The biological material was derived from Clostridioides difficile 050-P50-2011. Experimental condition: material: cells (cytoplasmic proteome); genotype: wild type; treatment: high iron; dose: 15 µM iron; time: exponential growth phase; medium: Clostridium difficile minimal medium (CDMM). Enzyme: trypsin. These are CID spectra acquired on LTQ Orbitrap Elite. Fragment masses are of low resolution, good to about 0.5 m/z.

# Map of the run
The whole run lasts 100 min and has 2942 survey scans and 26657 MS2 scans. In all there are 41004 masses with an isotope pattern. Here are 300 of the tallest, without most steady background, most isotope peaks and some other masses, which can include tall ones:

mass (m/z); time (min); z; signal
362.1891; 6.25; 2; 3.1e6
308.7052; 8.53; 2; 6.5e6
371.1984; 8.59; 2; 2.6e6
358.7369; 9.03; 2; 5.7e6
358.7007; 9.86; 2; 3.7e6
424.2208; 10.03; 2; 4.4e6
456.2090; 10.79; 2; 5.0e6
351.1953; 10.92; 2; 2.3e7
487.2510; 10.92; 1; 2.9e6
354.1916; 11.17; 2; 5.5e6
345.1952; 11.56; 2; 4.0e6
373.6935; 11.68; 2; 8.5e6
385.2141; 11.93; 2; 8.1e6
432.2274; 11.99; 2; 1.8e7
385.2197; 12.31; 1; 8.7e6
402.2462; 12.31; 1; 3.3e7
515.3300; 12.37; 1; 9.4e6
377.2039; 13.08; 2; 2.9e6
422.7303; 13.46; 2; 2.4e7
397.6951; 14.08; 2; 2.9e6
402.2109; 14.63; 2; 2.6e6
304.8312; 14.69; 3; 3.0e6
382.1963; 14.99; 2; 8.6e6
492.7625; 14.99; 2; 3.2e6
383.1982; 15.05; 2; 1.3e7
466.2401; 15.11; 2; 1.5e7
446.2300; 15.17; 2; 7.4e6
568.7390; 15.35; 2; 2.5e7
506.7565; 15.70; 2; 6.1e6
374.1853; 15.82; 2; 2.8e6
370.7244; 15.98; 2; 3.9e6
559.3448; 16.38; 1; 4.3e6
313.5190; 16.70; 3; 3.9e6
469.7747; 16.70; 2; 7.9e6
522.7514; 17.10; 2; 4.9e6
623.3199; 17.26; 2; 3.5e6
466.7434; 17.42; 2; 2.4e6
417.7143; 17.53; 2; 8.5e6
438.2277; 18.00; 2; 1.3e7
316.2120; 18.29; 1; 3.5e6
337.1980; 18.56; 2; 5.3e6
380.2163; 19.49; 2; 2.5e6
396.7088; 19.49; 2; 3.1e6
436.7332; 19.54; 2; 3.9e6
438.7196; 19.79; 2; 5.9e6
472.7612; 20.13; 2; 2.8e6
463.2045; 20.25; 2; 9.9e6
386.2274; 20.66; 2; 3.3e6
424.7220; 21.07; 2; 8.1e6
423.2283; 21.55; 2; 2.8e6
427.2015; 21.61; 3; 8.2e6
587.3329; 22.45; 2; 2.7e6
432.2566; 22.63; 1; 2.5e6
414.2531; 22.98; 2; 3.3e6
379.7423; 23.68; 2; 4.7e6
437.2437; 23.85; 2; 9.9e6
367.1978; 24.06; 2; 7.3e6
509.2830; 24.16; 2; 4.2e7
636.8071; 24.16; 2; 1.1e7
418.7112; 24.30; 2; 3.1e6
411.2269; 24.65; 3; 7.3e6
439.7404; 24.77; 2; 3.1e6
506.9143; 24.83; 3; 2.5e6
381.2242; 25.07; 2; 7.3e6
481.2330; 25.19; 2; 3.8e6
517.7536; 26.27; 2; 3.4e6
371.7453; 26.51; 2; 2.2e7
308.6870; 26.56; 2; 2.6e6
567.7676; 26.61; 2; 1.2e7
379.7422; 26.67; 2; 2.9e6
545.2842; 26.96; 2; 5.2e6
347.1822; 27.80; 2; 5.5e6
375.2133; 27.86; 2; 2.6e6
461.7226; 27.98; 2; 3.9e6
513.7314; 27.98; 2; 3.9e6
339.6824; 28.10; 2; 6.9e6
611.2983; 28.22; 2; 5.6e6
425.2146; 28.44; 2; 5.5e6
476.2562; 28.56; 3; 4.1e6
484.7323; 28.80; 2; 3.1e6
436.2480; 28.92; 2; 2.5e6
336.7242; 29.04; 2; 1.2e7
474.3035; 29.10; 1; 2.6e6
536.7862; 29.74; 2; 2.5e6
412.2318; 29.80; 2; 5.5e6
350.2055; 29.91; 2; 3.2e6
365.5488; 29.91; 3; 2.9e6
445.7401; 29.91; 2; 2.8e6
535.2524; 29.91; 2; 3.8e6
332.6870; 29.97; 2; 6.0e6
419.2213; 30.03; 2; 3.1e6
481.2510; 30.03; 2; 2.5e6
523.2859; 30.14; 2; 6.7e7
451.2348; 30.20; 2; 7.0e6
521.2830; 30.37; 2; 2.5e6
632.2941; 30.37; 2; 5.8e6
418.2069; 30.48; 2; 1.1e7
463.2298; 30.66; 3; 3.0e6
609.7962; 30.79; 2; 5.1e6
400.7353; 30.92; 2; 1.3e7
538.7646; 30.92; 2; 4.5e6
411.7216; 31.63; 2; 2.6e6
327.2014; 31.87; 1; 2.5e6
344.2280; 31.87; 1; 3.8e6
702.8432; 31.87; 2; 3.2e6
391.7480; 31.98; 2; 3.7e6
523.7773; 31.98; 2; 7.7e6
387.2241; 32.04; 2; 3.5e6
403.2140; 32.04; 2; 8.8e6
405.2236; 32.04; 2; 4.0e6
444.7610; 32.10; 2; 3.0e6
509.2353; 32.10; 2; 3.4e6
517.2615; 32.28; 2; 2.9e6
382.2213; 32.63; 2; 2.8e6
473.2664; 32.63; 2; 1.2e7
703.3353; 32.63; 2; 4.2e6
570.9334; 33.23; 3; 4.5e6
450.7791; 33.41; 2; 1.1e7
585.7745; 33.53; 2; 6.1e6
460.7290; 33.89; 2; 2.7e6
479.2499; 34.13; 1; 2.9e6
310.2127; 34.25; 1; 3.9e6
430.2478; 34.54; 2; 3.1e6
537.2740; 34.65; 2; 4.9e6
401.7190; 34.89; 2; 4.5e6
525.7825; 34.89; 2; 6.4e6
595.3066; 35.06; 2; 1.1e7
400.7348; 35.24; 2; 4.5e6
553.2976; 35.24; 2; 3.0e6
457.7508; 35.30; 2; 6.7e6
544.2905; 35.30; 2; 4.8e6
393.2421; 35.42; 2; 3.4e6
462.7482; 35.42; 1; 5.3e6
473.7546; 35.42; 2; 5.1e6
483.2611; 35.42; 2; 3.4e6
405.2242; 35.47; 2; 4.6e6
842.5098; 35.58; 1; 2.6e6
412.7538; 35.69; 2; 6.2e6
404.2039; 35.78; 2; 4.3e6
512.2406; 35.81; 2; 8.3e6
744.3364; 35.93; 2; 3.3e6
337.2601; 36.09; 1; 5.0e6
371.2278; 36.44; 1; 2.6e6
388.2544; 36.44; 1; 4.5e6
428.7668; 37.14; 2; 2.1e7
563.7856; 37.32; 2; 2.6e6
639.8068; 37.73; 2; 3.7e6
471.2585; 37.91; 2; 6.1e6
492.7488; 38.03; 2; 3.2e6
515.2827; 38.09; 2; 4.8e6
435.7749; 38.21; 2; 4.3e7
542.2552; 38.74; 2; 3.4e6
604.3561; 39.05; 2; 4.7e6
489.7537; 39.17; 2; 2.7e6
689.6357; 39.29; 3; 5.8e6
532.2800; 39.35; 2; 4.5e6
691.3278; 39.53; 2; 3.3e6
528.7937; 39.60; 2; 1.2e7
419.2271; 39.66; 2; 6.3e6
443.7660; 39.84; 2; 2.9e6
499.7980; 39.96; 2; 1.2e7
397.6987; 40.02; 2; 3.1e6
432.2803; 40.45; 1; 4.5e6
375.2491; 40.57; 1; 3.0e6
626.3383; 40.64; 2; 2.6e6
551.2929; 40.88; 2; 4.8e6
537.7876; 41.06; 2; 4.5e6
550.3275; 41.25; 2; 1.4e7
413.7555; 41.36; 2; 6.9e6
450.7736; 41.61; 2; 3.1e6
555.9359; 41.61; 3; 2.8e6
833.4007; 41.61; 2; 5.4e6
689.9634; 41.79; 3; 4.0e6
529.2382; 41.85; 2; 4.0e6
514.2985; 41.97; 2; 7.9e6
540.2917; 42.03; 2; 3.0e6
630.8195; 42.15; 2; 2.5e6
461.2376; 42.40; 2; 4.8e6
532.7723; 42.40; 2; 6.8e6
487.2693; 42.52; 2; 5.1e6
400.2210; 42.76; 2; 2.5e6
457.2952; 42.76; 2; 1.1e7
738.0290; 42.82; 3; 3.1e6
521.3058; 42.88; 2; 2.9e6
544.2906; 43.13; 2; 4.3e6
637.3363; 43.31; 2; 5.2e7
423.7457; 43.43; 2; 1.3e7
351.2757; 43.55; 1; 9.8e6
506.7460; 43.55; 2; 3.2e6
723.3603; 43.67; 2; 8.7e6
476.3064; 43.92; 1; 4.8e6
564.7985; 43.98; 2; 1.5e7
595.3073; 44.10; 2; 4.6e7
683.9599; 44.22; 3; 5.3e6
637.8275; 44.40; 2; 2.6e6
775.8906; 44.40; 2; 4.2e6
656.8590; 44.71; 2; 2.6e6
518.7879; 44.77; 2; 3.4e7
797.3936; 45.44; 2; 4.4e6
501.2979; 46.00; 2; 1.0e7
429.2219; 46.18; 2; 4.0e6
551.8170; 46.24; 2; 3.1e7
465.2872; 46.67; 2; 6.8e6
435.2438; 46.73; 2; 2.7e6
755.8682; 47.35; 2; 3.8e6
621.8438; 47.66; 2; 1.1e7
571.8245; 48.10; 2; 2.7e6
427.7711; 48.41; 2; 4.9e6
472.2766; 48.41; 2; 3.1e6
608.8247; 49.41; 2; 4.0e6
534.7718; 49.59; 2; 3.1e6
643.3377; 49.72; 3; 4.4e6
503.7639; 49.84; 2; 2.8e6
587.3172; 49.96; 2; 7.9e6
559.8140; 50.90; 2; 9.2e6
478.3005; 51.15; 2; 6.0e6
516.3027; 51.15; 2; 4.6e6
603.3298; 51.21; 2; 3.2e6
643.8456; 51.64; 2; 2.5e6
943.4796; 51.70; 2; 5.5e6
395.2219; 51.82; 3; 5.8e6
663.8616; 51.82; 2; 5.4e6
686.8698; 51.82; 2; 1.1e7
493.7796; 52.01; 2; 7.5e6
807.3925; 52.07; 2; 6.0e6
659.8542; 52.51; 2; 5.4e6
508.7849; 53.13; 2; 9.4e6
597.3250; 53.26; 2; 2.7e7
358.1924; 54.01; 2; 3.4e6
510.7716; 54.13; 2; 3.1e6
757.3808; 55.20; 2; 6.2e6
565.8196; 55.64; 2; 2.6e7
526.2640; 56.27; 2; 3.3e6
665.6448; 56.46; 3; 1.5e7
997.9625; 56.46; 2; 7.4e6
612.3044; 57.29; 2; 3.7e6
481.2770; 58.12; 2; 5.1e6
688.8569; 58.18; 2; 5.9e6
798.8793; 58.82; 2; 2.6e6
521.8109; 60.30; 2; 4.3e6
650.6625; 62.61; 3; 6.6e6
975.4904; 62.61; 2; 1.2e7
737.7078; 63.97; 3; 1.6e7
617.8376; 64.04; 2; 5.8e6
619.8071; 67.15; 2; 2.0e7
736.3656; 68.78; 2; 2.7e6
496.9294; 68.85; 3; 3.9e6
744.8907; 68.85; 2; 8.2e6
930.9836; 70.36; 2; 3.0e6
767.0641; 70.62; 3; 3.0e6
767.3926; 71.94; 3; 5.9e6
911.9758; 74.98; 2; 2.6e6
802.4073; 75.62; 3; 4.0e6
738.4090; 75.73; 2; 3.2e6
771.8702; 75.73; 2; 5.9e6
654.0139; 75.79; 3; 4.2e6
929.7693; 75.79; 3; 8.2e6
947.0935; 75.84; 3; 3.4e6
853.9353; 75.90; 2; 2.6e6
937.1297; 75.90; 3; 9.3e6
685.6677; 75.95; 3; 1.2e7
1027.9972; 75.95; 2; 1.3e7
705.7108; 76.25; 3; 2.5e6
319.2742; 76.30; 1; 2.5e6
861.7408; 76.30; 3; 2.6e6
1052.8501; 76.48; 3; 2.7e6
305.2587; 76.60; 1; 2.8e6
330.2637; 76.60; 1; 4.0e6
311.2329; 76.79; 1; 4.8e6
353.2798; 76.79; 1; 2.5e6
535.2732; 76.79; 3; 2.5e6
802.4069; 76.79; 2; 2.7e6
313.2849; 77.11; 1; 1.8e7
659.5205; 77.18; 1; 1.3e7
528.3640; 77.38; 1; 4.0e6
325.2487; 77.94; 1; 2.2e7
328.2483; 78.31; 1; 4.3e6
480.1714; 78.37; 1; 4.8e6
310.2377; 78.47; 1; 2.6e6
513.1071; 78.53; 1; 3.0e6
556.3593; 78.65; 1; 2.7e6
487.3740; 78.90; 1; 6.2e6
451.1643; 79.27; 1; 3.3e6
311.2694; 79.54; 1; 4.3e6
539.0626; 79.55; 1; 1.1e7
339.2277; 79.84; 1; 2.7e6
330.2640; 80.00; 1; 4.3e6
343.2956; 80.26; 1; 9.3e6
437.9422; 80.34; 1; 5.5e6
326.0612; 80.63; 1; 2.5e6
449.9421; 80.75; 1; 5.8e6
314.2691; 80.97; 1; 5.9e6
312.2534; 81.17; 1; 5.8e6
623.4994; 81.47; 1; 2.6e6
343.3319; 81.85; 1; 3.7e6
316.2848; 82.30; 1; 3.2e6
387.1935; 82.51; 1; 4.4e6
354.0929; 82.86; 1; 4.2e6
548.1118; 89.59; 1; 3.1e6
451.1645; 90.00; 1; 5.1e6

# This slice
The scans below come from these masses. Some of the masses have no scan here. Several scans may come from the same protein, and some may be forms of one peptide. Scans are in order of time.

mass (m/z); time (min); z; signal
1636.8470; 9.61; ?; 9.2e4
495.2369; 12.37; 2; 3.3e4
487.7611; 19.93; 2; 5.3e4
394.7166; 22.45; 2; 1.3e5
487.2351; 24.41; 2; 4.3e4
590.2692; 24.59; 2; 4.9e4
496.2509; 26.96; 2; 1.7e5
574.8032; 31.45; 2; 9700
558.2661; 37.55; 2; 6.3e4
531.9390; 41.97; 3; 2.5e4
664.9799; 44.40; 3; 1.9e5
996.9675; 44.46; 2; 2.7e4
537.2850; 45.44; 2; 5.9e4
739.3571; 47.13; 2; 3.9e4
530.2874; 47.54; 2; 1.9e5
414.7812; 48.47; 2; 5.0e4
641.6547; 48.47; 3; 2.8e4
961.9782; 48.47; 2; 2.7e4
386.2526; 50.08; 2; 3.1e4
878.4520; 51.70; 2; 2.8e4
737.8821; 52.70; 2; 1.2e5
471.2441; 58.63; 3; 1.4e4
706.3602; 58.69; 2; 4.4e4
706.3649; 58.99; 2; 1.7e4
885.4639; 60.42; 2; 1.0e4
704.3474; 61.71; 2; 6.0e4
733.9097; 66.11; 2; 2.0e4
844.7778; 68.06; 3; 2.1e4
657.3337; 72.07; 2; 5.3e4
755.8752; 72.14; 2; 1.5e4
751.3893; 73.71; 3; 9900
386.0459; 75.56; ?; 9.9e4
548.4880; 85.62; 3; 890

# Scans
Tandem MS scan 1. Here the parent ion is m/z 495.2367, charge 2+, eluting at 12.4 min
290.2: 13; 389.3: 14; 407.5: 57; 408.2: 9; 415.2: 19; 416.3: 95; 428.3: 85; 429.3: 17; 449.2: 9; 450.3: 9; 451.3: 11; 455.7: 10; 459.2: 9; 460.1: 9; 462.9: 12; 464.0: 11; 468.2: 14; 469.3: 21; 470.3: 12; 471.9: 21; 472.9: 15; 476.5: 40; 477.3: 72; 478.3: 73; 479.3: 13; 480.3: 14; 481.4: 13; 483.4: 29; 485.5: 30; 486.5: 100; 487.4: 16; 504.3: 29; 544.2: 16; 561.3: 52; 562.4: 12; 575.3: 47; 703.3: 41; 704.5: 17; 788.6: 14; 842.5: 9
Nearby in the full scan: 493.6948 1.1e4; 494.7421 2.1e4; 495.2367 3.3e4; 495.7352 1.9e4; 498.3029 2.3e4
Ranking:
1) SAQQADVDR (prob. 99%)
From: ABC transporter permease (macB_1, A0AB74QDX3)
Peak identities:
prec-H2O²⁺	486.5
y7²⁺	416.3
y5	575.3
y6	703.3
y4	504.3
b5-NH3	469.3
b4	415.2
y6 13C	704.5
b5-H2O	468.2
y3	389.3
y2	290.2

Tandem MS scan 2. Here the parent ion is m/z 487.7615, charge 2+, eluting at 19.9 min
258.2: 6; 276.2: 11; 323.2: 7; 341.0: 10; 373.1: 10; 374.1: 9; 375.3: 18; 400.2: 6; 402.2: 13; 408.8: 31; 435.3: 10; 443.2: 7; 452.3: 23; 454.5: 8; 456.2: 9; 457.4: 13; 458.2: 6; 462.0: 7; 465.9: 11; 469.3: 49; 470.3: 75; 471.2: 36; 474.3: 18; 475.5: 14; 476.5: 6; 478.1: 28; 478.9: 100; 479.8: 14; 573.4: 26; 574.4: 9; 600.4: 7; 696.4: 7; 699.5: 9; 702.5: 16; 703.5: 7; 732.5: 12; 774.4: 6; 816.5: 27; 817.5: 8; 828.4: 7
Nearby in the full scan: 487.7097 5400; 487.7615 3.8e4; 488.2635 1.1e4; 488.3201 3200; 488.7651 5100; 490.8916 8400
Ranking:
1) ASNEVVVEK (prob. 99%)
From: ABC transporter permease (macB_1, A0AB74QDX3)
Peak identities:
prec-H2O²⁺	478.9
y7²⁺	408.8
y7	816.5
y5	573.4
y8²⁺	452.3
y4	474.3
y3	375.3
y6	702.5
b4	402.2
y2	276.2
b7	699.5
y5 13C	574.4
y7 13C	817.5
b6	600.4
y6 13C	703.5
b8	828.4
y2-H2O	258.2

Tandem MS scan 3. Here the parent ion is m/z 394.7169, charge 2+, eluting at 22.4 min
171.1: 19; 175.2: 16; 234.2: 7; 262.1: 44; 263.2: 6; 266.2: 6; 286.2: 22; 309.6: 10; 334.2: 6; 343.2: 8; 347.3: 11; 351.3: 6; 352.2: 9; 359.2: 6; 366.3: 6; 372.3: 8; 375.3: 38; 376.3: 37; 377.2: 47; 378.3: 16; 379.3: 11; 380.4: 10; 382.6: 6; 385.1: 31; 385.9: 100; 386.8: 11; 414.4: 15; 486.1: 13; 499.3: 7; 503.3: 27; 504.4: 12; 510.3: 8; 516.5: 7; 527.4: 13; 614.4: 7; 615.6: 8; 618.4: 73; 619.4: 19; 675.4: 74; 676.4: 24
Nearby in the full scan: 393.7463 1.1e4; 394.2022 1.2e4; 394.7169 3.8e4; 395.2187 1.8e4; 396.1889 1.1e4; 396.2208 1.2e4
Ranking:
1) LGDQISR (prob. 99%)
From: 5-bromo-4-chloroindolyl phosphate hydrolysis protein (NCTC13307_03076, A0A346UT56)
Peak identities:
prec-H2O²⁺	385.9
y6	675.4
y5	618.4
y2	262.1
y3	375.3
y4	503.3
y6 13C	676.4
b3	286.2
b2	171.1
y5 13C	619.4
y1	175.2
b4	414.4
b5	527.4
y4 13C	504.4
b5-NH3	510.3
b6	614.4
a5	499.3

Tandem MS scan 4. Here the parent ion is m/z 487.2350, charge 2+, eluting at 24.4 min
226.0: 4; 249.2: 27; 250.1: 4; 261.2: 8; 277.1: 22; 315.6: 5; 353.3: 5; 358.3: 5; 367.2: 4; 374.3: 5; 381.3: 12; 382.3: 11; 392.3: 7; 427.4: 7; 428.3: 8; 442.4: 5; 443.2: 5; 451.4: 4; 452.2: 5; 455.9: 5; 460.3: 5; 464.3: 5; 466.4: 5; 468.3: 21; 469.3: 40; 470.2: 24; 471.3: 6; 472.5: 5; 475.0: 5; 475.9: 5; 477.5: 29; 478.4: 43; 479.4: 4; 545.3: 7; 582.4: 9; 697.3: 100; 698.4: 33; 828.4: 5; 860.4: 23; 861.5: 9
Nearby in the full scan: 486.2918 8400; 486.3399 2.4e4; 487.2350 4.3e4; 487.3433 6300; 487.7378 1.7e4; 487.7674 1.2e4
Ranking:
1) IYDSQGYK (prob. 98%)
From: Arginine--tRNA ligase (argS, Q189Q7)
Peak identities:
y6	697.3
prec-H2O²⁺	478.4
y6 13C	698.4
a2	249.2
y7	860.4
b2	277.1
y7 13C	861.5
y5	582.4
b3	392.3
b3-H2O	374.3
y3	367.2

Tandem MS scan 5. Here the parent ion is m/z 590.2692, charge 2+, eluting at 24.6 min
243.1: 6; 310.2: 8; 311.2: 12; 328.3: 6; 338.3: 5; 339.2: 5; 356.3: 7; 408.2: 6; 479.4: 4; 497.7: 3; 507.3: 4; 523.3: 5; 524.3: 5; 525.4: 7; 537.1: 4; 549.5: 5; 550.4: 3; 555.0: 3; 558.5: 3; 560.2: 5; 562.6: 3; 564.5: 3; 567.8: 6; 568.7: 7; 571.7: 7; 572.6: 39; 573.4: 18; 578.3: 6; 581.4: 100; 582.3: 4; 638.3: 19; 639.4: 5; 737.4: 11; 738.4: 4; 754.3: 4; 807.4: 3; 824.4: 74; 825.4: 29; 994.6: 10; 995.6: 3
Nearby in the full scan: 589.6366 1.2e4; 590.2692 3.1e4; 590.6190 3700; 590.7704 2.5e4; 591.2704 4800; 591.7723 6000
Ranking:
1) ANGISVDDNM[+15.9949]K (prob. 99%)
From: Permease (codB_1, A0A031WHY1)
Peak identities:
prec-H2O²⁺	581.4
y7	824.4
y7 13C	825.4
y5	638.3
y6	737.4
y9	994.6
b4	356.3
b6-NH3	525.4
b3	243.1
y3	408.2
a4	328.3
b4-H2O	338.3
y4	523.3
b8-H2O	754.3
y6 13C	738.4
y7-NH3	807.4
y9 13C	995.6

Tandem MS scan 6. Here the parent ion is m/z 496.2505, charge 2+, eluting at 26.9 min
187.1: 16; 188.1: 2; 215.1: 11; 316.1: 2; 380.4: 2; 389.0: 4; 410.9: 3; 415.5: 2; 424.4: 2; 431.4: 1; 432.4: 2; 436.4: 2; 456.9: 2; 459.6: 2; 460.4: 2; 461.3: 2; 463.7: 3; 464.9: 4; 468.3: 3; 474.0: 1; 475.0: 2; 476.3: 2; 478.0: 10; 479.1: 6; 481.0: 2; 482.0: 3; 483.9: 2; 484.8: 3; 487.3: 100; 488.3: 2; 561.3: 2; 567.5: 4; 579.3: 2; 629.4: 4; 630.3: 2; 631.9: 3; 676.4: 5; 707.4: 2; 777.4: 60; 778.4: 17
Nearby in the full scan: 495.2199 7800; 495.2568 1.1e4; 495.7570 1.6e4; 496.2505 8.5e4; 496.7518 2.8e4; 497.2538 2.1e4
Ranking:
1) TLTDEDVAK (prob. 90%)
From: Phenylalanine--tRNA ligase beta subunit (pheT, Q189P6)
Peak identities:
prec-H2O²⁺	487.3
y7	777.4
y7 13C	778.4
a2	187.1
b2	215.1
y6	676.4

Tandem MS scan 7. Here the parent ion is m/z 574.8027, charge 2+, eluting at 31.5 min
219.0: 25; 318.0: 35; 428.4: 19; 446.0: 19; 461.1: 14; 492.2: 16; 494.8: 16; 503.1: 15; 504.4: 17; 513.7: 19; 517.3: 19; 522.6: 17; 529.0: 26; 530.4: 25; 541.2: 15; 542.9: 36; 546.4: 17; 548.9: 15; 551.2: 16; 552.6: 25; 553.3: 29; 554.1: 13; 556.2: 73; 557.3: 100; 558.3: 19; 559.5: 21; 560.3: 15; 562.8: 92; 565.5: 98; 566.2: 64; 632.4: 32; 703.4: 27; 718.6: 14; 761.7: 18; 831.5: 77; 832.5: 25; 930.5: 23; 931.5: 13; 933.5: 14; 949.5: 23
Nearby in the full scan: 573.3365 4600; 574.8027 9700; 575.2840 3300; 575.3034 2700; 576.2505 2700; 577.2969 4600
Ranking:
1) M[+15.9949]AVQADSVAIK (prob. 99%)
From: Large ribosomal subunit protein bL9 (rplI, Q181R0)
Peak identities:
prec-H2O²⁺	565.5
y8	831.5
b3	318.0
y6	632.4
y7	703.4
b2	219.0
y8 13C	832.5
y9	930.5
y5 or b5	517.3
b4	446.0
y9 13C	931.5

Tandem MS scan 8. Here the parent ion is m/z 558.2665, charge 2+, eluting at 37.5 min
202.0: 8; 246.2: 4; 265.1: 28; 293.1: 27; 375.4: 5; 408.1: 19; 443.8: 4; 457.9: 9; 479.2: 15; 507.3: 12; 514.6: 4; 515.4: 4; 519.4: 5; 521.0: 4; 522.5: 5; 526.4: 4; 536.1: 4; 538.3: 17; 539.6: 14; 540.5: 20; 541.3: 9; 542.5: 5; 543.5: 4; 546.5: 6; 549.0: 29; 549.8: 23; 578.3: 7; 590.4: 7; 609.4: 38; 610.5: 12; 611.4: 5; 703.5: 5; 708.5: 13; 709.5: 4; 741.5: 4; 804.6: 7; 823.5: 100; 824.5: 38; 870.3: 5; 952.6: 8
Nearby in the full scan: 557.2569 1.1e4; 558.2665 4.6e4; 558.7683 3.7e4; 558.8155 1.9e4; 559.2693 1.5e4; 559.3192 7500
Ranking:
1) YEDVAYEVK (prob. 99%)
From: 5-bromo-4-chloroindolyl phosphate hydrolysis protein (NCTC13307_03076, A0A346UT56)
Peak identities:
y7	823.5
y5	609.4
y7 13C	824.5
a2	265.1
b2	293.1
b3	408.1
y4	538.3
a4	479.2
y6	708.5
y5 13C	610.5
b4	507.3
y8	952.6
b5	578.3
b7	870.3
y3	375.4
b6	741.5
y6 13C	709.5
y2	246.2

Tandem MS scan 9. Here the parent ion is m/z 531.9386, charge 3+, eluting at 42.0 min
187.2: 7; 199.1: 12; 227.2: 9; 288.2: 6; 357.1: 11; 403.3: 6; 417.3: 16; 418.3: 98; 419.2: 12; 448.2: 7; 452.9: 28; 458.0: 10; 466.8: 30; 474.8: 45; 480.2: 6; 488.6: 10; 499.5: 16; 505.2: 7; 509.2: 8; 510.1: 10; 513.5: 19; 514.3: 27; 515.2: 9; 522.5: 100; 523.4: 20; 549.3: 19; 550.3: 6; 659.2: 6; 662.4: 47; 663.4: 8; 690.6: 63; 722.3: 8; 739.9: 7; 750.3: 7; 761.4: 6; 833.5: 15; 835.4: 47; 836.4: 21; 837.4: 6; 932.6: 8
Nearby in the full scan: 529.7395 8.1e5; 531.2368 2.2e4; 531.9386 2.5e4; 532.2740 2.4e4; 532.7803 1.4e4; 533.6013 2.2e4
Ranking:
1) TLDKDM[+15.9949]LVITN[+0.9840]GEK (prob. 80%)
From: Phenylalanine--tRNA ligase beta subunit (pheT, Q189P6), if the peptide is right
Peak identities:
y12²⁺	690.6
y6	662.4
b8²⁺	466.8
b9-H2O²⁺	514.3
y5	549.3
b7²⁺	417.3
b7	833.5
b8-H2O²⁺	458.0
y6 13C	663.4
b8	932.6
y4	448.2
a2	187.2
y7	761.4
y5 13C	550.3

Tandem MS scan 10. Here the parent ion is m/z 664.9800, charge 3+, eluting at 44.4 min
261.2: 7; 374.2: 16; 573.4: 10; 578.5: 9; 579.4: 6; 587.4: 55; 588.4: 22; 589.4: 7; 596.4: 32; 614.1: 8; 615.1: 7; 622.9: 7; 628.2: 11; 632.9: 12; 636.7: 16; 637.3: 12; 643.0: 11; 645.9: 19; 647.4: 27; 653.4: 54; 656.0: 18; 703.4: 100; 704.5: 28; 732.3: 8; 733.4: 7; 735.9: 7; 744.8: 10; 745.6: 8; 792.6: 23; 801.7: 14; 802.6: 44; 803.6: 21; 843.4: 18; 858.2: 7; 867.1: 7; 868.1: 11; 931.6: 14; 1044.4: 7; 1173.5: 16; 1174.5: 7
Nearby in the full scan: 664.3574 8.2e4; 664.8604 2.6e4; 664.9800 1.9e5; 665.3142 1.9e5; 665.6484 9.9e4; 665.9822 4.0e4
Ranking:
1) EEEKTDESNEVDTIINK (prob. 99%)
From: 5-bromo-4-chloroindolyl phosphate hydrolysis protein (NCTC13307_03076, A0A346UT56)
Peak identities:
y6	703.4
b10-H2O²⁺	587.4
y7	802.6
b10²⁺	596.4
y6 13C	704.5
y5	588.4
b11²⁺	645.9
b7-H2O	843.4
b10-H2O	1173.5
y3	374.2
b14-H2O²⁺	801.7
y8	931.6
y15²⁺	868.1
b13-H2O²⁺	744.8
b6	732.3
y2	261.2
b15²⁺	867.1
y5 13C	589.4
b9-H2O	1044.4

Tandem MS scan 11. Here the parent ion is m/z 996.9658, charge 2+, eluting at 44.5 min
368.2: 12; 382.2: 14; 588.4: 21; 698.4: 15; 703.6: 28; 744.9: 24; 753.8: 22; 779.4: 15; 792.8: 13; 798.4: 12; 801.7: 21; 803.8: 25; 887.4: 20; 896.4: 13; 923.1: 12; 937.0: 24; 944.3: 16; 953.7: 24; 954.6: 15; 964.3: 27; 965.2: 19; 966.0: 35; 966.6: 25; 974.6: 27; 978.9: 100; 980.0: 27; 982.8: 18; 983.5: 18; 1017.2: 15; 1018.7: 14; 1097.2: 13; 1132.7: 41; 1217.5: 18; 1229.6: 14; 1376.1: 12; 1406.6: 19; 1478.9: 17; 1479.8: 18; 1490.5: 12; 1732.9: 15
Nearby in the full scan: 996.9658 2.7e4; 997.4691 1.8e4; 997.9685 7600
Ranking:
1) EEEKTDESNEVDTIINK (prob. 90%)
From: 5-bromo-4-chloroindolyl phosphate hydrolysis protein (NCTC13307_03076, A0A346UT56)
Peak identities:
y10	1132.7
y6	703.6
y14²⁺	803.8
y5	588.4
b15	1732.9

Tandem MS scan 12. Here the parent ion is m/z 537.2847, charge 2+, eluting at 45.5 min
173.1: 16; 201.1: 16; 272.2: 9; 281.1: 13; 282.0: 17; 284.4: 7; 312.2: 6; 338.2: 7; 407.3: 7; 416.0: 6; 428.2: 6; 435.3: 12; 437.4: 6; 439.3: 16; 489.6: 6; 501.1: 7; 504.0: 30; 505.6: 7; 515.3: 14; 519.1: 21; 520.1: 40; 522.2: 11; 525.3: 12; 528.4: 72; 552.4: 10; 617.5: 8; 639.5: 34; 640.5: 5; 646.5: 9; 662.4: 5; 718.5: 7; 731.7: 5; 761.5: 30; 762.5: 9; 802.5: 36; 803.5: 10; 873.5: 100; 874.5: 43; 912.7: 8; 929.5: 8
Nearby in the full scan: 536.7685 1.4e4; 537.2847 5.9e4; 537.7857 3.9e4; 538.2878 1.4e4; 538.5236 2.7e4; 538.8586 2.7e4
Ranking:
1) SIAYSITYR (prob. 99%)
From: Phenylalanine--tRNA ligase beta subunit (pheT, Q189P6)
Peak identities:
y7	873.5
prec-H2O²⁺	528.4
y7 13C	874.5
y6	802.5
y5	639.5
b2	201.1
a2	173.1
y3	439.3
b4	435.3
b5	522.2
y6 13C	803.5
y4	552.4
b3	272.2
b7-H2O	718.5
y2	338.2
a4	407.3
y7²⁺	437.4
y5 13C	640.5

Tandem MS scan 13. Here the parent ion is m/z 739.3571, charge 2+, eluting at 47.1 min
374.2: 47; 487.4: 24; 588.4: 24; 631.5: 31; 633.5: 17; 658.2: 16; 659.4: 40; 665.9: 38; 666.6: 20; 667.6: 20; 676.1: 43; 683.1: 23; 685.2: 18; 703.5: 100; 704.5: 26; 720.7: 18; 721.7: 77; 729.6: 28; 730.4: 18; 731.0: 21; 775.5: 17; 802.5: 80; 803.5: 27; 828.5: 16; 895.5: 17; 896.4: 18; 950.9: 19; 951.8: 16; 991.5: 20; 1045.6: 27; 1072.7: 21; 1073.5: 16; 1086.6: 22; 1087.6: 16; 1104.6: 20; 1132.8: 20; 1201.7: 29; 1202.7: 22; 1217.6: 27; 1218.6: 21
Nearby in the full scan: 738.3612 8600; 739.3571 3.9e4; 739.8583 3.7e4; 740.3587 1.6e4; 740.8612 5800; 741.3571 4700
Relative to scan 11, the neutral mass is about 515.22 Da lighter. Recurring here: that scan's y5 and y6. Shifted by that mass: scan 11's b15 to 1217.6 (b11 here).
Ranking:
1) TDESNEVDTIINK (prob. 99%)
From: 5-bromo-4-chloroindolyl phosphate hydrolysis protein (NCTC13307_03076, A0A346UT56)
Peak identities:
y6	703.5
y7	802.5
y3	374.2
y11²⁺	631.5
y7 13C	803.5
y9	1045.6
b11	1217.6
y6 13C	704.5
y4	487.4
y5	588.4
b10-H2O	1086.6
b11 13C	1218.6
b9	991.5
b10	1104.6
b6-H2O	658.2
b10-H2O 13C	1087.6

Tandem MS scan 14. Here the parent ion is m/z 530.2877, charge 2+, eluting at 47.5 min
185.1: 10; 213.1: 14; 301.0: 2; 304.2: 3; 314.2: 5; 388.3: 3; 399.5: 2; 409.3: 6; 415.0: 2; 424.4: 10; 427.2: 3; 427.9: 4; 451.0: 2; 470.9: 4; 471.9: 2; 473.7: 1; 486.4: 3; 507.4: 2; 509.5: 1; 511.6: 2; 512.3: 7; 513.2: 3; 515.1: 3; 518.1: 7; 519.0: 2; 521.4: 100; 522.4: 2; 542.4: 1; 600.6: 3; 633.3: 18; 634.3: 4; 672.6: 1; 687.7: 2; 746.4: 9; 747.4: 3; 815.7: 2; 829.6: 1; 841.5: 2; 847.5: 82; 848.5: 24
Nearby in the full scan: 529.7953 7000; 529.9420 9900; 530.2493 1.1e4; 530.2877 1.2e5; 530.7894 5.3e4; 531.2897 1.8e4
Ranking:
1) LVTLDDVER (prob. 99%)
From: Phenylalanine--tRNA ligase beta subunit (pheT, Q189P6)
Peak identities:
prec-H2O²⁺	521.4
y7	847.5
y7 13C	848.5
y5	633.3
b2	213.1
a2	185.1
y7²⁺	424.4
y6	746.4
y4	518.1
b4-H2O	409.3
b3	314.2
y5 13C	634.3
y6 13C	747.4
y2	304.2
b4	427.2
y4 13C	519.0

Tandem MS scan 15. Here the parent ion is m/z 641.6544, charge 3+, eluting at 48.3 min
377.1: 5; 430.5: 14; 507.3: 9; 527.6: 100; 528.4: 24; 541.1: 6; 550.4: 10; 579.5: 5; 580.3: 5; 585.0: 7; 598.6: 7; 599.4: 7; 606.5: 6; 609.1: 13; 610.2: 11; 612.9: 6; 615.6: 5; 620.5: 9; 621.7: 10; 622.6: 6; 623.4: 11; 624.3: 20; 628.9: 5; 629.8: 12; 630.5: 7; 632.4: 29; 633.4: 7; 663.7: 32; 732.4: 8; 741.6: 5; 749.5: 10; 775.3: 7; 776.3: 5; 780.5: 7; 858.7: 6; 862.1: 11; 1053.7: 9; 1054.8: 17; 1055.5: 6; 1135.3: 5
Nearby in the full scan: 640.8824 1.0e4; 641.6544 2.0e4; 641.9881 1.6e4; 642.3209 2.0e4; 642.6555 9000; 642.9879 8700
Ranking:
1) SLGLAGVM[+15.9949]GGANSEITSNTK (prob. 90%)
From: Phenylalanine--tRNA ligase beta subunit (pheT, Q189P6)
Peak identities:
y6 or y13²⁺	663.7
b10²⁺	430.5
y18²⁺	862.1
y5	550.4
b7	598.6
y15²⁺	741.6

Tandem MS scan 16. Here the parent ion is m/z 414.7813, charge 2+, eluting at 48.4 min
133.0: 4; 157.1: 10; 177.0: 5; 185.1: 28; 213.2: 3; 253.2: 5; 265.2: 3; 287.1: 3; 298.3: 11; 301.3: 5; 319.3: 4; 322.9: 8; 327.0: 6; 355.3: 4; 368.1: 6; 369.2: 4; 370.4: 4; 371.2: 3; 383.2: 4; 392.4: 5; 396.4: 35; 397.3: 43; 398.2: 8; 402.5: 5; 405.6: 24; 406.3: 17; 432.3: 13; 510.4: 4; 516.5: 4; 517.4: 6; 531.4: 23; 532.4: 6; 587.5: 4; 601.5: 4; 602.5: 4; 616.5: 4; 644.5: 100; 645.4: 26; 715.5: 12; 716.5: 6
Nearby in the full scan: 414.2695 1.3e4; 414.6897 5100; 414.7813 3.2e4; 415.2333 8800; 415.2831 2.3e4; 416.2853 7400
Ranking:
1) LALVLATK (prob. 99%)
From: Arginine--tRNA ligase (argS, Q189Q7)
Peak identities:
y6	644.5
b4	397.3
b2	185.1
y6 13C	645.4
prec-H2O²⁺	405.6
y5	531.4
y4	432.3
y7	715.5
b3	298.3
a2	157.1
y6²⁺	322.9
b4 13C	398.2
y7 13C	716.5
y5 13C	532.4
y3-H2O	301.3
y3	319.3
b5	510.4

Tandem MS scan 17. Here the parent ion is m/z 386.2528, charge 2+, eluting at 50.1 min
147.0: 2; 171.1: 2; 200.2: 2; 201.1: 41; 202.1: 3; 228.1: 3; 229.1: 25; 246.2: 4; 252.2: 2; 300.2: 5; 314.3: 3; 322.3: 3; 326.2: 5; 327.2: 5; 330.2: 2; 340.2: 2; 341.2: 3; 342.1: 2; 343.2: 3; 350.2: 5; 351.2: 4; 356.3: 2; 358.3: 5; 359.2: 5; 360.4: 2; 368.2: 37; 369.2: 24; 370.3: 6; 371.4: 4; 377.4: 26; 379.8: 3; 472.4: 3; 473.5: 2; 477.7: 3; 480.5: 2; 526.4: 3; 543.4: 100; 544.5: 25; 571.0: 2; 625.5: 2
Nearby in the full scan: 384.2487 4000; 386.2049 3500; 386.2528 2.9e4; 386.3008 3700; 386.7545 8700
Ranking:
1) DIALIVK (prob. 98%)
From: Phenylalanine--tRNA ligase beta subunit (pheT, Q189P6)
Peak identities:
y5	543.4
a2	201.1
prec-H2O²⁺	377.4
y5 13C	544.5
b2	229.1
b3	300.2
y2	246.2
y4	472.4
b6	625.5
y1	147.0

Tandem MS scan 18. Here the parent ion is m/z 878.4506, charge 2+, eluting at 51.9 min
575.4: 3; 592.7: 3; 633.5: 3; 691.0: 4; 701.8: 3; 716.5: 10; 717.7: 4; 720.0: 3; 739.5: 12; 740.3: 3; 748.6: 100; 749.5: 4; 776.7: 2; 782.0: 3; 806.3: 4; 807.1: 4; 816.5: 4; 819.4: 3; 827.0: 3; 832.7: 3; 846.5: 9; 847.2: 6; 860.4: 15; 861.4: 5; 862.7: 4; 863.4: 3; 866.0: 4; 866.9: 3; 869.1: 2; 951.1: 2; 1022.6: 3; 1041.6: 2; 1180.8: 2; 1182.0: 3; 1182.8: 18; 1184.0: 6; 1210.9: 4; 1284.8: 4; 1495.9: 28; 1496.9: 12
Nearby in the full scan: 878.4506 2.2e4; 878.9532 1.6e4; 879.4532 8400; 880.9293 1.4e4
Ranking:
1) IM[+15.9949]PDTPAQAVGLQVGDK (prob. 90%)
From: Zinc metalloprotease (CD630_21290, Q185R9)
Peak identities:
y15²⁺	748.6
y15	1495.9
y12	1182.8
y15 13C	1496.9
y15-H2O²⁺	739.5
y7	716.5
b12	1210.9
b10-H2O	1022.6

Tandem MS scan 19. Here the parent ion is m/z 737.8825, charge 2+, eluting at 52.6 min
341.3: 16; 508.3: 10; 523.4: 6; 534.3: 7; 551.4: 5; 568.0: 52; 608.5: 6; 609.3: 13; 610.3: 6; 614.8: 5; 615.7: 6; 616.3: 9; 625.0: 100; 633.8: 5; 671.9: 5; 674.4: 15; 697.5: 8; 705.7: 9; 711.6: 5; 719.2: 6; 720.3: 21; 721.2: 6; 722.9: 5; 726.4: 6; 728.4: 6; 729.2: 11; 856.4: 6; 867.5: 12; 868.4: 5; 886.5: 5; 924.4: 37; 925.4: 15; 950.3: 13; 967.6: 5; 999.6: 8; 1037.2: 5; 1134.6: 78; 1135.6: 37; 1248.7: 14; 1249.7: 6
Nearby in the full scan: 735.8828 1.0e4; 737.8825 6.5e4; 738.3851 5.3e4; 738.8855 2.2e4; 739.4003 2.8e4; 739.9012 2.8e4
Ranking:
1) LLNPLGEETSVM[+15.9949]R (prob. 99%)
From: Phenylalanine--tRNA ligase beta subunit (pheT, Q189P6)
Peak identities:
y11²⁺	625.0
y10	1134.6
y10²⁺	568.0
y10 13C	1135.6
y8	924.4
b3	341.3
y8 13C	925.4
y11	1248.7
y5	609.3
y7	867.5
prec-H2O²⁺	729.2
y4	508.3
b5-NH3	534.3
a5	523.4
b6	608.5
y11 13C	1249.7
y5 13C	610.3
y7 13C	868.4
b9	967.6
b5	551.4

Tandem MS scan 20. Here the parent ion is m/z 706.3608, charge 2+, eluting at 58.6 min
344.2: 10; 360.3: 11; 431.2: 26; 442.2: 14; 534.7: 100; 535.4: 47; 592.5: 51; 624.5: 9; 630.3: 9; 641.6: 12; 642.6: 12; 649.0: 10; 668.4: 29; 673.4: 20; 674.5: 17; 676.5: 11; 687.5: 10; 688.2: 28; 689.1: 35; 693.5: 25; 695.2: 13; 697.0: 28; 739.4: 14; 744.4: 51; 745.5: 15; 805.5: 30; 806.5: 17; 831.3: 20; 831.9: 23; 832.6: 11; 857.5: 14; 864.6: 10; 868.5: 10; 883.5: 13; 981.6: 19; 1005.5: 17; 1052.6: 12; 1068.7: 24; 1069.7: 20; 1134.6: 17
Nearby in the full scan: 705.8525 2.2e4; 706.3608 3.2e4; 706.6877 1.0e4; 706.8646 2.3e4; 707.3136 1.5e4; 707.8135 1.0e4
Ranking:
1) DLDPNLAEIAANR (prob. 99%)
From: Phenylalanine--tRNA ligase beta subunit (pheT, Q189P6)
Peak identities:
y10²⁺	534.7
y11²⁺	592.5
y7	744.4
b6	668.4
y4	431.2
y10	1068.7
y10 13C	1069.7
y6	673.4
b9	981.6
y7 13C	745.5
b7	739.4
y8	857.5
b10	1052.6
y3	360.3
y12²⁺	649.0
b3	344.2
b8	868.5

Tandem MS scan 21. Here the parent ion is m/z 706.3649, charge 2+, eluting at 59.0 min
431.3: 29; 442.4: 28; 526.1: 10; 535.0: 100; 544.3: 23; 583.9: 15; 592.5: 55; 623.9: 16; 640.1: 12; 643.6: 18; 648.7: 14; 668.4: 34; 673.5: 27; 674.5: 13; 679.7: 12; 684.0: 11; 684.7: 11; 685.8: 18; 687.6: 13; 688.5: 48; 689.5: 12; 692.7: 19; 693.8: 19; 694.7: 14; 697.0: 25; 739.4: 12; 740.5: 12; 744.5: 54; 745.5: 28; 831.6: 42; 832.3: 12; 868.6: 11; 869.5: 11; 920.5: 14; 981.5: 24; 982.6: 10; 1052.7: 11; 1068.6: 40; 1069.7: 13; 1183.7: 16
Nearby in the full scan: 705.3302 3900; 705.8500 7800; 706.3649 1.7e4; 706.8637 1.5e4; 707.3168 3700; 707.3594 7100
The same precursor as scan 20 and at about the same time. Shared peaks include scan 20's b9, b10, y4, y6, y7, y10, y10²⁺ and y11²⁺.
Ranking:
1) DLDPNLAEIAANR (prob. 99%)
From: Phenylalanine--tRNA ligase beta subunit (pheT, Q189P6)
Peak identities:
y10²⁺	535.0
y11²⁺	592.5
y7	744.5
y10	1068.6
b6	668.4
y4	431.3
y7 13C	745.5
y6	673.5
b9	981.5
y5	544.3
y11	1183.7
y10 13C	1069.7
y6 13C	674.5
b7	739.4
b8	868.6
b10	1052.7
b9 13C	982.6

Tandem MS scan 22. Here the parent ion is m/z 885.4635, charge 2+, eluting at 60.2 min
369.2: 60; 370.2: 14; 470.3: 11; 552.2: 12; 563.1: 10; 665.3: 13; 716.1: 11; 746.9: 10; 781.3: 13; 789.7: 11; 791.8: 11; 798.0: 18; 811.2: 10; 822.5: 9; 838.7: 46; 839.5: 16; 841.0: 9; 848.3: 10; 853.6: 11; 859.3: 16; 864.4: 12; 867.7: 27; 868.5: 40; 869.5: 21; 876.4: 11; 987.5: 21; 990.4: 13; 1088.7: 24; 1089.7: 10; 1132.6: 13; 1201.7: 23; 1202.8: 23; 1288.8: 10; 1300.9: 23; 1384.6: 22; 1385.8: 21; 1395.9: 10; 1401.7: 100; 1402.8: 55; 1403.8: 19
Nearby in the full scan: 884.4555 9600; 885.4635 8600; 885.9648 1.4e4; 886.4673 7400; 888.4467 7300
Ranking:
1) NNQIVLTNEDFIPPR (prob. 90%)
From: 5-bromo-4-chloroindolyl phosphate hydrolysis protein (NCTC13307_03076, A0A346UT56)
Peak identities:
b12	1401.7
y3	369.2
b12 13C	1402.8
y9	1088.7
y10	1201.7
y11	1300.9
b12-NH3	1384.6
y8	987.5
b12-NH3 13C	1385.8
y3 13C	370.2
b6-NH3	665.3
b5-NH3	552.2
b4	470.3
prec-H2O²⁺	876.4
b11	1288.8
y12-H2O	1395.9
y9 13C	1089.7

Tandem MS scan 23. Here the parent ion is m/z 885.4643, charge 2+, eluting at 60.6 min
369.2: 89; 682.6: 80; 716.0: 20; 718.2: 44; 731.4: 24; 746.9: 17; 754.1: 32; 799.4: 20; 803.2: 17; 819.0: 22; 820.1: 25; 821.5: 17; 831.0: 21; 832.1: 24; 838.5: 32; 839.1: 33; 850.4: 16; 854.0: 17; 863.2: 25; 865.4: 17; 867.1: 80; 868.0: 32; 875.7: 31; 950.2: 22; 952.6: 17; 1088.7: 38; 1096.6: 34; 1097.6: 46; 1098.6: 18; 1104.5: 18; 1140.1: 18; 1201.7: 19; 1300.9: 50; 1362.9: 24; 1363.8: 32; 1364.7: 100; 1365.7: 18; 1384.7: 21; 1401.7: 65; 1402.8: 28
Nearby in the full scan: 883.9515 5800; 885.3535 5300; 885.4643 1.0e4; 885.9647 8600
Same precursor as scan 22 and at about the same time. The peaks in common include that scan's b12, y3, y9, y10 and y11.
Ranking:
1) NNQIVLTNEDFIPPR (prob. 90%)
From: 5-bromo-4-chloroindolyl phosphate hydrolysis protein (NCTC13307_03076, A0A346UT56)
Peak identities:
y3	369.2
b6	682.6
b12	1401.7
y11	1300.9
y9	1088.7
b12 13C	1402.8
b12-NH3	1384.7
y10	1201.7

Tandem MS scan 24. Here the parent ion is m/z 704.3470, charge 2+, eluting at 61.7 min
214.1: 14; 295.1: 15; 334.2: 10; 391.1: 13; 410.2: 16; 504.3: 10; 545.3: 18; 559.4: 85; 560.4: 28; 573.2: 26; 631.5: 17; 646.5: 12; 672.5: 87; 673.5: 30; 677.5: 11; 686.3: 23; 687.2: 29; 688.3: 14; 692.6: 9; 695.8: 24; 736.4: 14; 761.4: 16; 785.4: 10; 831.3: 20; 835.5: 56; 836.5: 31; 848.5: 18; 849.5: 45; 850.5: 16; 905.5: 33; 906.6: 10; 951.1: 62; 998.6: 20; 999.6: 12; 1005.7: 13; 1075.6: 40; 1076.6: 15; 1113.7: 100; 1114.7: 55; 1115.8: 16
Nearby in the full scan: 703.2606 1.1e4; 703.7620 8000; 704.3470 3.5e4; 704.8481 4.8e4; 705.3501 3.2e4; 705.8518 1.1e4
Ranking:
1) FM[+15.9949]DYYLPTTLK (prob. 99%)
From: 5-bromo-4-chloroindolyl phosphate hydrolysis protein (NCTC13307_03076, A0A346UT56)
Peak identities:
y9	1113.7
y6	672.5
y5	559.4
y7	835.5
y9 13C	1114.7
b6	849.5
y7 13C	836.5
y6 13C	673.5
y5 13C	560.4
b4	573.2
b6-H2O	831.3
y8	998.6
a4	545.3
b6 13C	850.5
b3	410.2
b2	295.1
b5	736.4
y8 13C	999.6

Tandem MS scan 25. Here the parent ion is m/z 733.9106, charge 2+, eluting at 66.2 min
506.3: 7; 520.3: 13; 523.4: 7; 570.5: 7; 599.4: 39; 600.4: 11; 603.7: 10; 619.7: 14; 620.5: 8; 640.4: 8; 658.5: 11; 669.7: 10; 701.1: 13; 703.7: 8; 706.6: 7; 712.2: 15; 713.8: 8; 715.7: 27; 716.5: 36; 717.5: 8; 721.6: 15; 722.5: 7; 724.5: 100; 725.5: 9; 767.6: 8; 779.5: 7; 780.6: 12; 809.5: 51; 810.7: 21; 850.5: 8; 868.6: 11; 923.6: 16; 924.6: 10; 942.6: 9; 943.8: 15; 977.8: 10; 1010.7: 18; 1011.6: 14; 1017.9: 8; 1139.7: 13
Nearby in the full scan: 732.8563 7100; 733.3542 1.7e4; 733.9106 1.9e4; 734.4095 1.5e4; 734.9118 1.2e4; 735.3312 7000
Ranking:
1) EVVESNPIPELLK (prob. 99%)
From: Arginine--tRNA ligase (argS, Q189Q7)
Peak identities:
prec-H2O²⁺	724.5
y7	809.5
y5	599.4
y7 13C	810.7
y9	1010.7
y8	923.6
y9 13C	1011.6
y10	1139.7
y5 13C	600.4
b6	658.5
b8	868.6
y12²⁺	669.7
y8 13C	924.6
b6-H2O	640.4
b8-H2O	850.5
y10²⁺	570.5

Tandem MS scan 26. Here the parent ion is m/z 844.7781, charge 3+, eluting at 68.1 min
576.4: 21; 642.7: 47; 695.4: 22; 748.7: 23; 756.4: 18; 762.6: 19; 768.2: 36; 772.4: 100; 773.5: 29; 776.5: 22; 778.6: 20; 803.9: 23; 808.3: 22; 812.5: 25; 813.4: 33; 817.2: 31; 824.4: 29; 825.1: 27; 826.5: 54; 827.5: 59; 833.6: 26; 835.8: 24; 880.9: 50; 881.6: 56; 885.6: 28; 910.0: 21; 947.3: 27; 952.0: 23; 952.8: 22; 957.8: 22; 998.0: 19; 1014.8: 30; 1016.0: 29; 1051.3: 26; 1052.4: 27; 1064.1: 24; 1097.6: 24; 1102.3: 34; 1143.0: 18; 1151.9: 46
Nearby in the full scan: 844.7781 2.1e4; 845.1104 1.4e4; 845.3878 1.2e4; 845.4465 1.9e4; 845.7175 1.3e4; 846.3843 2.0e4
Ranking:
1) VVQIVTGATNISEGDYIPVAVN[+0.9840]GSK (prob. 85%)
From: Phenylalanine--tRNA ligase beta subunit (pheT, Q189P6)
Peak identities:
y8	772.4
b17²⁺	880.9
b8	768.2
b20²⁺	1014.8
y8 13C	773.5
b16²⁺	824.4
y9	885.6
y19²⁺	947.3
b21²⁺	1064.1
y6	576.4
y20²⁺	998.0

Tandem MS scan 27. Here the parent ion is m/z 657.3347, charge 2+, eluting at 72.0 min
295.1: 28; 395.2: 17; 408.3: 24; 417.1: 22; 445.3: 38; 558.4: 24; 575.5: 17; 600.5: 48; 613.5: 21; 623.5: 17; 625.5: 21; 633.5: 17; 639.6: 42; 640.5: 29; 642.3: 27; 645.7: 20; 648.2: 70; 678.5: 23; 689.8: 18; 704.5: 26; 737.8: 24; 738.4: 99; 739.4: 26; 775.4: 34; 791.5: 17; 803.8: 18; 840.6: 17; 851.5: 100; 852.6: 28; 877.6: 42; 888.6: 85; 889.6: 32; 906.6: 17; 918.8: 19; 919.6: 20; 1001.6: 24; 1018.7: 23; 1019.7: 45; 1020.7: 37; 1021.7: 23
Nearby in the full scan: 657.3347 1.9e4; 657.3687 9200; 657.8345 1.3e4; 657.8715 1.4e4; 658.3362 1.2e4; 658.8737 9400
Ranking:
1) FM[+15.9949]LDLAQAFNK (prob. 90%)
From: Arginine--tRNA ligase (argS, Q189Q7)
Peak identities:
b8-H2O or y8-H2O	888.6
prec-H2O²⁺	648.2
y9	1019.7
y9 13C	1020.7
b2	295.1
y9-H2O	1001.6
b3 or y3	408.3
y6	678.5
y8 or b8	906.6
y7	791.5

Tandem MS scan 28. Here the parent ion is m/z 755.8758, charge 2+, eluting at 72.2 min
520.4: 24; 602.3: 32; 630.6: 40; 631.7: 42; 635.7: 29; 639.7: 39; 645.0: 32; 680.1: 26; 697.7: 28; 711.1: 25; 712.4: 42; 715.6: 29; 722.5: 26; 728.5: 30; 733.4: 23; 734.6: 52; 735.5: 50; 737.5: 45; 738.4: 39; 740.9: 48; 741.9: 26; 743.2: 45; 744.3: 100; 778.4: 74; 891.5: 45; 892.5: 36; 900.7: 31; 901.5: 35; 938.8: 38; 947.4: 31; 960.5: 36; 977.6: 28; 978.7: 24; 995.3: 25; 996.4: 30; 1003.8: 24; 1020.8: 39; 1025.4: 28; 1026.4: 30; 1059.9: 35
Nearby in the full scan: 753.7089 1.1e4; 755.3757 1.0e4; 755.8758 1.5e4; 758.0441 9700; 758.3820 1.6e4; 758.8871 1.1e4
Ranking:
1) [-17.0265]-QM[+15.9949]LTFLGQM[+15.9949]ITGR (prob. 60%)
From: Zinc metalloprotease (CD630_21290, Q185R9), if the peptide is right
Peak identities:
y7	778.4
y8	891.5
b5-H2O	602.3
b6	733.4

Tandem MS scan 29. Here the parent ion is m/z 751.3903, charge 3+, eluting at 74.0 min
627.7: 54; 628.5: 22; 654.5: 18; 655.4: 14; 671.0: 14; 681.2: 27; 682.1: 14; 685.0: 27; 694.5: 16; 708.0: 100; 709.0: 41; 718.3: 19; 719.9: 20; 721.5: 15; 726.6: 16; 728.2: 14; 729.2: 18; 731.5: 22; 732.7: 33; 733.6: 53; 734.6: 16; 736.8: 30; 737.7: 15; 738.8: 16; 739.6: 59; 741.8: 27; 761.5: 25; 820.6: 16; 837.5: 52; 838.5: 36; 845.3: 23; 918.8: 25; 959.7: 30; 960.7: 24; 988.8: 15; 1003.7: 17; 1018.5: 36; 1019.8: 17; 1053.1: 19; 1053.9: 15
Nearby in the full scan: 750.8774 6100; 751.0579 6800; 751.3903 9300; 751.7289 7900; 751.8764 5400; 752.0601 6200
Ranking:
1) IYGFENIPSVQLEGNTTAGIK via the M+1 peak (prob. 25%)
From: Phenylalanine--tRNA ligase beta subunit (pheT, Q189P6), if the peptide is right
Peak identities:
y14²⁺	708.0
b7	837.5
b7 13C	838.5
y18²⁺	959.7
y8	761.5
b20²⁺	1053.1

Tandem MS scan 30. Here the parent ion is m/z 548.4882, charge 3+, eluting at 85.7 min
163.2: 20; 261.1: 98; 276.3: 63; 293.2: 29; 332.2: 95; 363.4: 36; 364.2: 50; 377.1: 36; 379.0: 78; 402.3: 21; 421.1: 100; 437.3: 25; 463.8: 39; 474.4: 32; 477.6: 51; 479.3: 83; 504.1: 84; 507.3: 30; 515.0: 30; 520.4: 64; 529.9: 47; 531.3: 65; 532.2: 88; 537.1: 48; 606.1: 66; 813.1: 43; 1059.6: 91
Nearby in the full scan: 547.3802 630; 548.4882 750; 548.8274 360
Ranking: none found

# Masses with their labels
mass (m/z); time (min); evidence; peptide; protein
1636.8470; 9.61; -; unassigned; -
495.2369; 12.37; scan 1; SAQQADVDR; ABC transporter permease (A0AB74QDX3)
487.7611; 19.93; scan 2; ASNEVVVEK; ABC transporter permease (A0AB74QDX3)
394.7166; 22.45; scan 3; LGDQISR; 5-bromo-4-chloroindolyl phosphate hydrolysis protein (A0A346UT56)
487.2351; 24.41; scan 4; IYDSQGYK; argS
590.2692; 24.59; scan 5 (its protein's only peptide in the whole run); ANGISVDDNM[+15.9949]K; Permease (A0A031WHY1) (rests on one peptide)
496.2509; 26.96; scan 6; TLTDEDVAK; pheT
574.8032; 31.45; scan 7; M[+15.9949]AVQADSVAIK; rplI
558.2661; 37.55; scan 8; YEDVAYEVK; 5-bromo-4-chloroindolyl phosphate hydrolysis protein (A0A346UT56)
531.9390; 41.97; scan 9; TLDKDM[+15.9949]LVITN[+0.9840]GEK (uncertain); pheT, if the peptide is right
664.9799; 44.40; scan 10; EEEKTDESNEVDTIINK; 5-bromo-4-chloroindolyl phosphate hydrolysis protein (A0A346UT56)
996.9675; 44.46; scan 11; EEEKTDESNEVDTIINK; 5-bromo-4-chloroindolyl phosphate hydrolysis protein (A0A346UT56)
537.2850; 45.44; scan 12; SIAYSITYR; pheT
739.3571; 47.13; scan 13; TDESNEVDTIINK; 5-bromo-4-chloroindolyl phosphate hydrolysis protein (A0A346UT56)
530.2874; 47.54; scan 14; LVTLDDVER; pheT
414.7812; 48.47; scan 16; LALVLATK; argS
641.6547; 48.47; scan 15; SLGLAGVM[+15.9949]GGANSEITSNTK; pheT
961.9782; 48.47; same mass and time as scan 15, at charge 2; SLGLAGVM[+15.9949]GGANSEITSNTK; pheT
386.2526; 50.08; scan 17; DIALIVK; pheT
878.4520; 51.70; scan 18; IM[+15.9949]PDTPAQAVGLQVGDK; Zinc metalloprotease (Q185R9)
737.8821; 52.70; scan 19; LLNPLGEETSVM[+15.9949]R; pheT
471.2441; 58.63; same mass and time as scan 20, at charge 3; DLDPNLAEIAANR; pheT
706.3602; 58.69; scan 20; DLDPNLAEIAANR; pheT
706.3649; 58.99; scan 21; DLDPNLAEIAANR; pheT
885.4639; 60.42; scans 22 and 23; NNQIVLTNEDFIPPR; 5-bromo-4-chloroindolyl phosphate hydrolysis protein (A0A346UT56)
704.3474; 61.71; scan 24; FM[+15.9949]DYYLPTTLK; 5-bromo-4-chloroindolyl phosphate hydrolysis protein (A0A346UT56)
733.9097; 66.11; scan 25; EVVESNPIPELLK; argS
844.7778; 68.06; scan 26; VVQIVTGATNISEGDYIPVAVN[+0.9840]GSK; pheT
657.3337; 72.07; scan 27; FM[+15.9949]LDLAQAFNK; argS
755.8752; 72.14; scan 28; [-17.0265]-QM[+15.9949]LTFLGQM[+15.9949]ITGR (uncertain); Zinc metalloprotease (Q185R9), if the peptide is right
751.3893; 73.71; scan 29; IYGFENIPSVQLEGNTTAGIK via the M+1 peak (only a guess); pheT, if the peptide is right
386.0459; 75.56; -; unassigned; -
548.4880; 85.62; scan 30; unassigned; -

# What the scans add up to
- Scans 1 and 2: 2 peptides of ABC transporter permease (macB_1, A0AB74QDX3). These scans cover residues 42-50 and 123-131 of its 858 residues.
- Scans 3, 8, 10, 11, 13, 22, 23 and 24: 6 peptides of 5-bromo-4-chloroindolyl phosphate hydrolysis protein (NCTC13307_03076, A0A346UT56). These scans cover residues 75-81, 133-173 and 224-234 of its 306 residues.
- Scans 4, 16, 25 and 27: 4 peptides of Arginine--tRNA ligase (argS, Q189Q7). These scans cover residues 146-153, 181-193, 512-522 and 541-548 of its 566 residues.
- Scans 6, 12, 14, 15, 17, 19, 20, 21 and 26: 8 peptides of Phenylalanine--tRNA ligase beta subunit (pheT, Q189P6). These scans cover residues 73-97, 294-302, 317-336, 370-382, 545-557, 710-716, 756-764 and 769-777 of its 797 residues. Scans 9 and 29 may belong here too.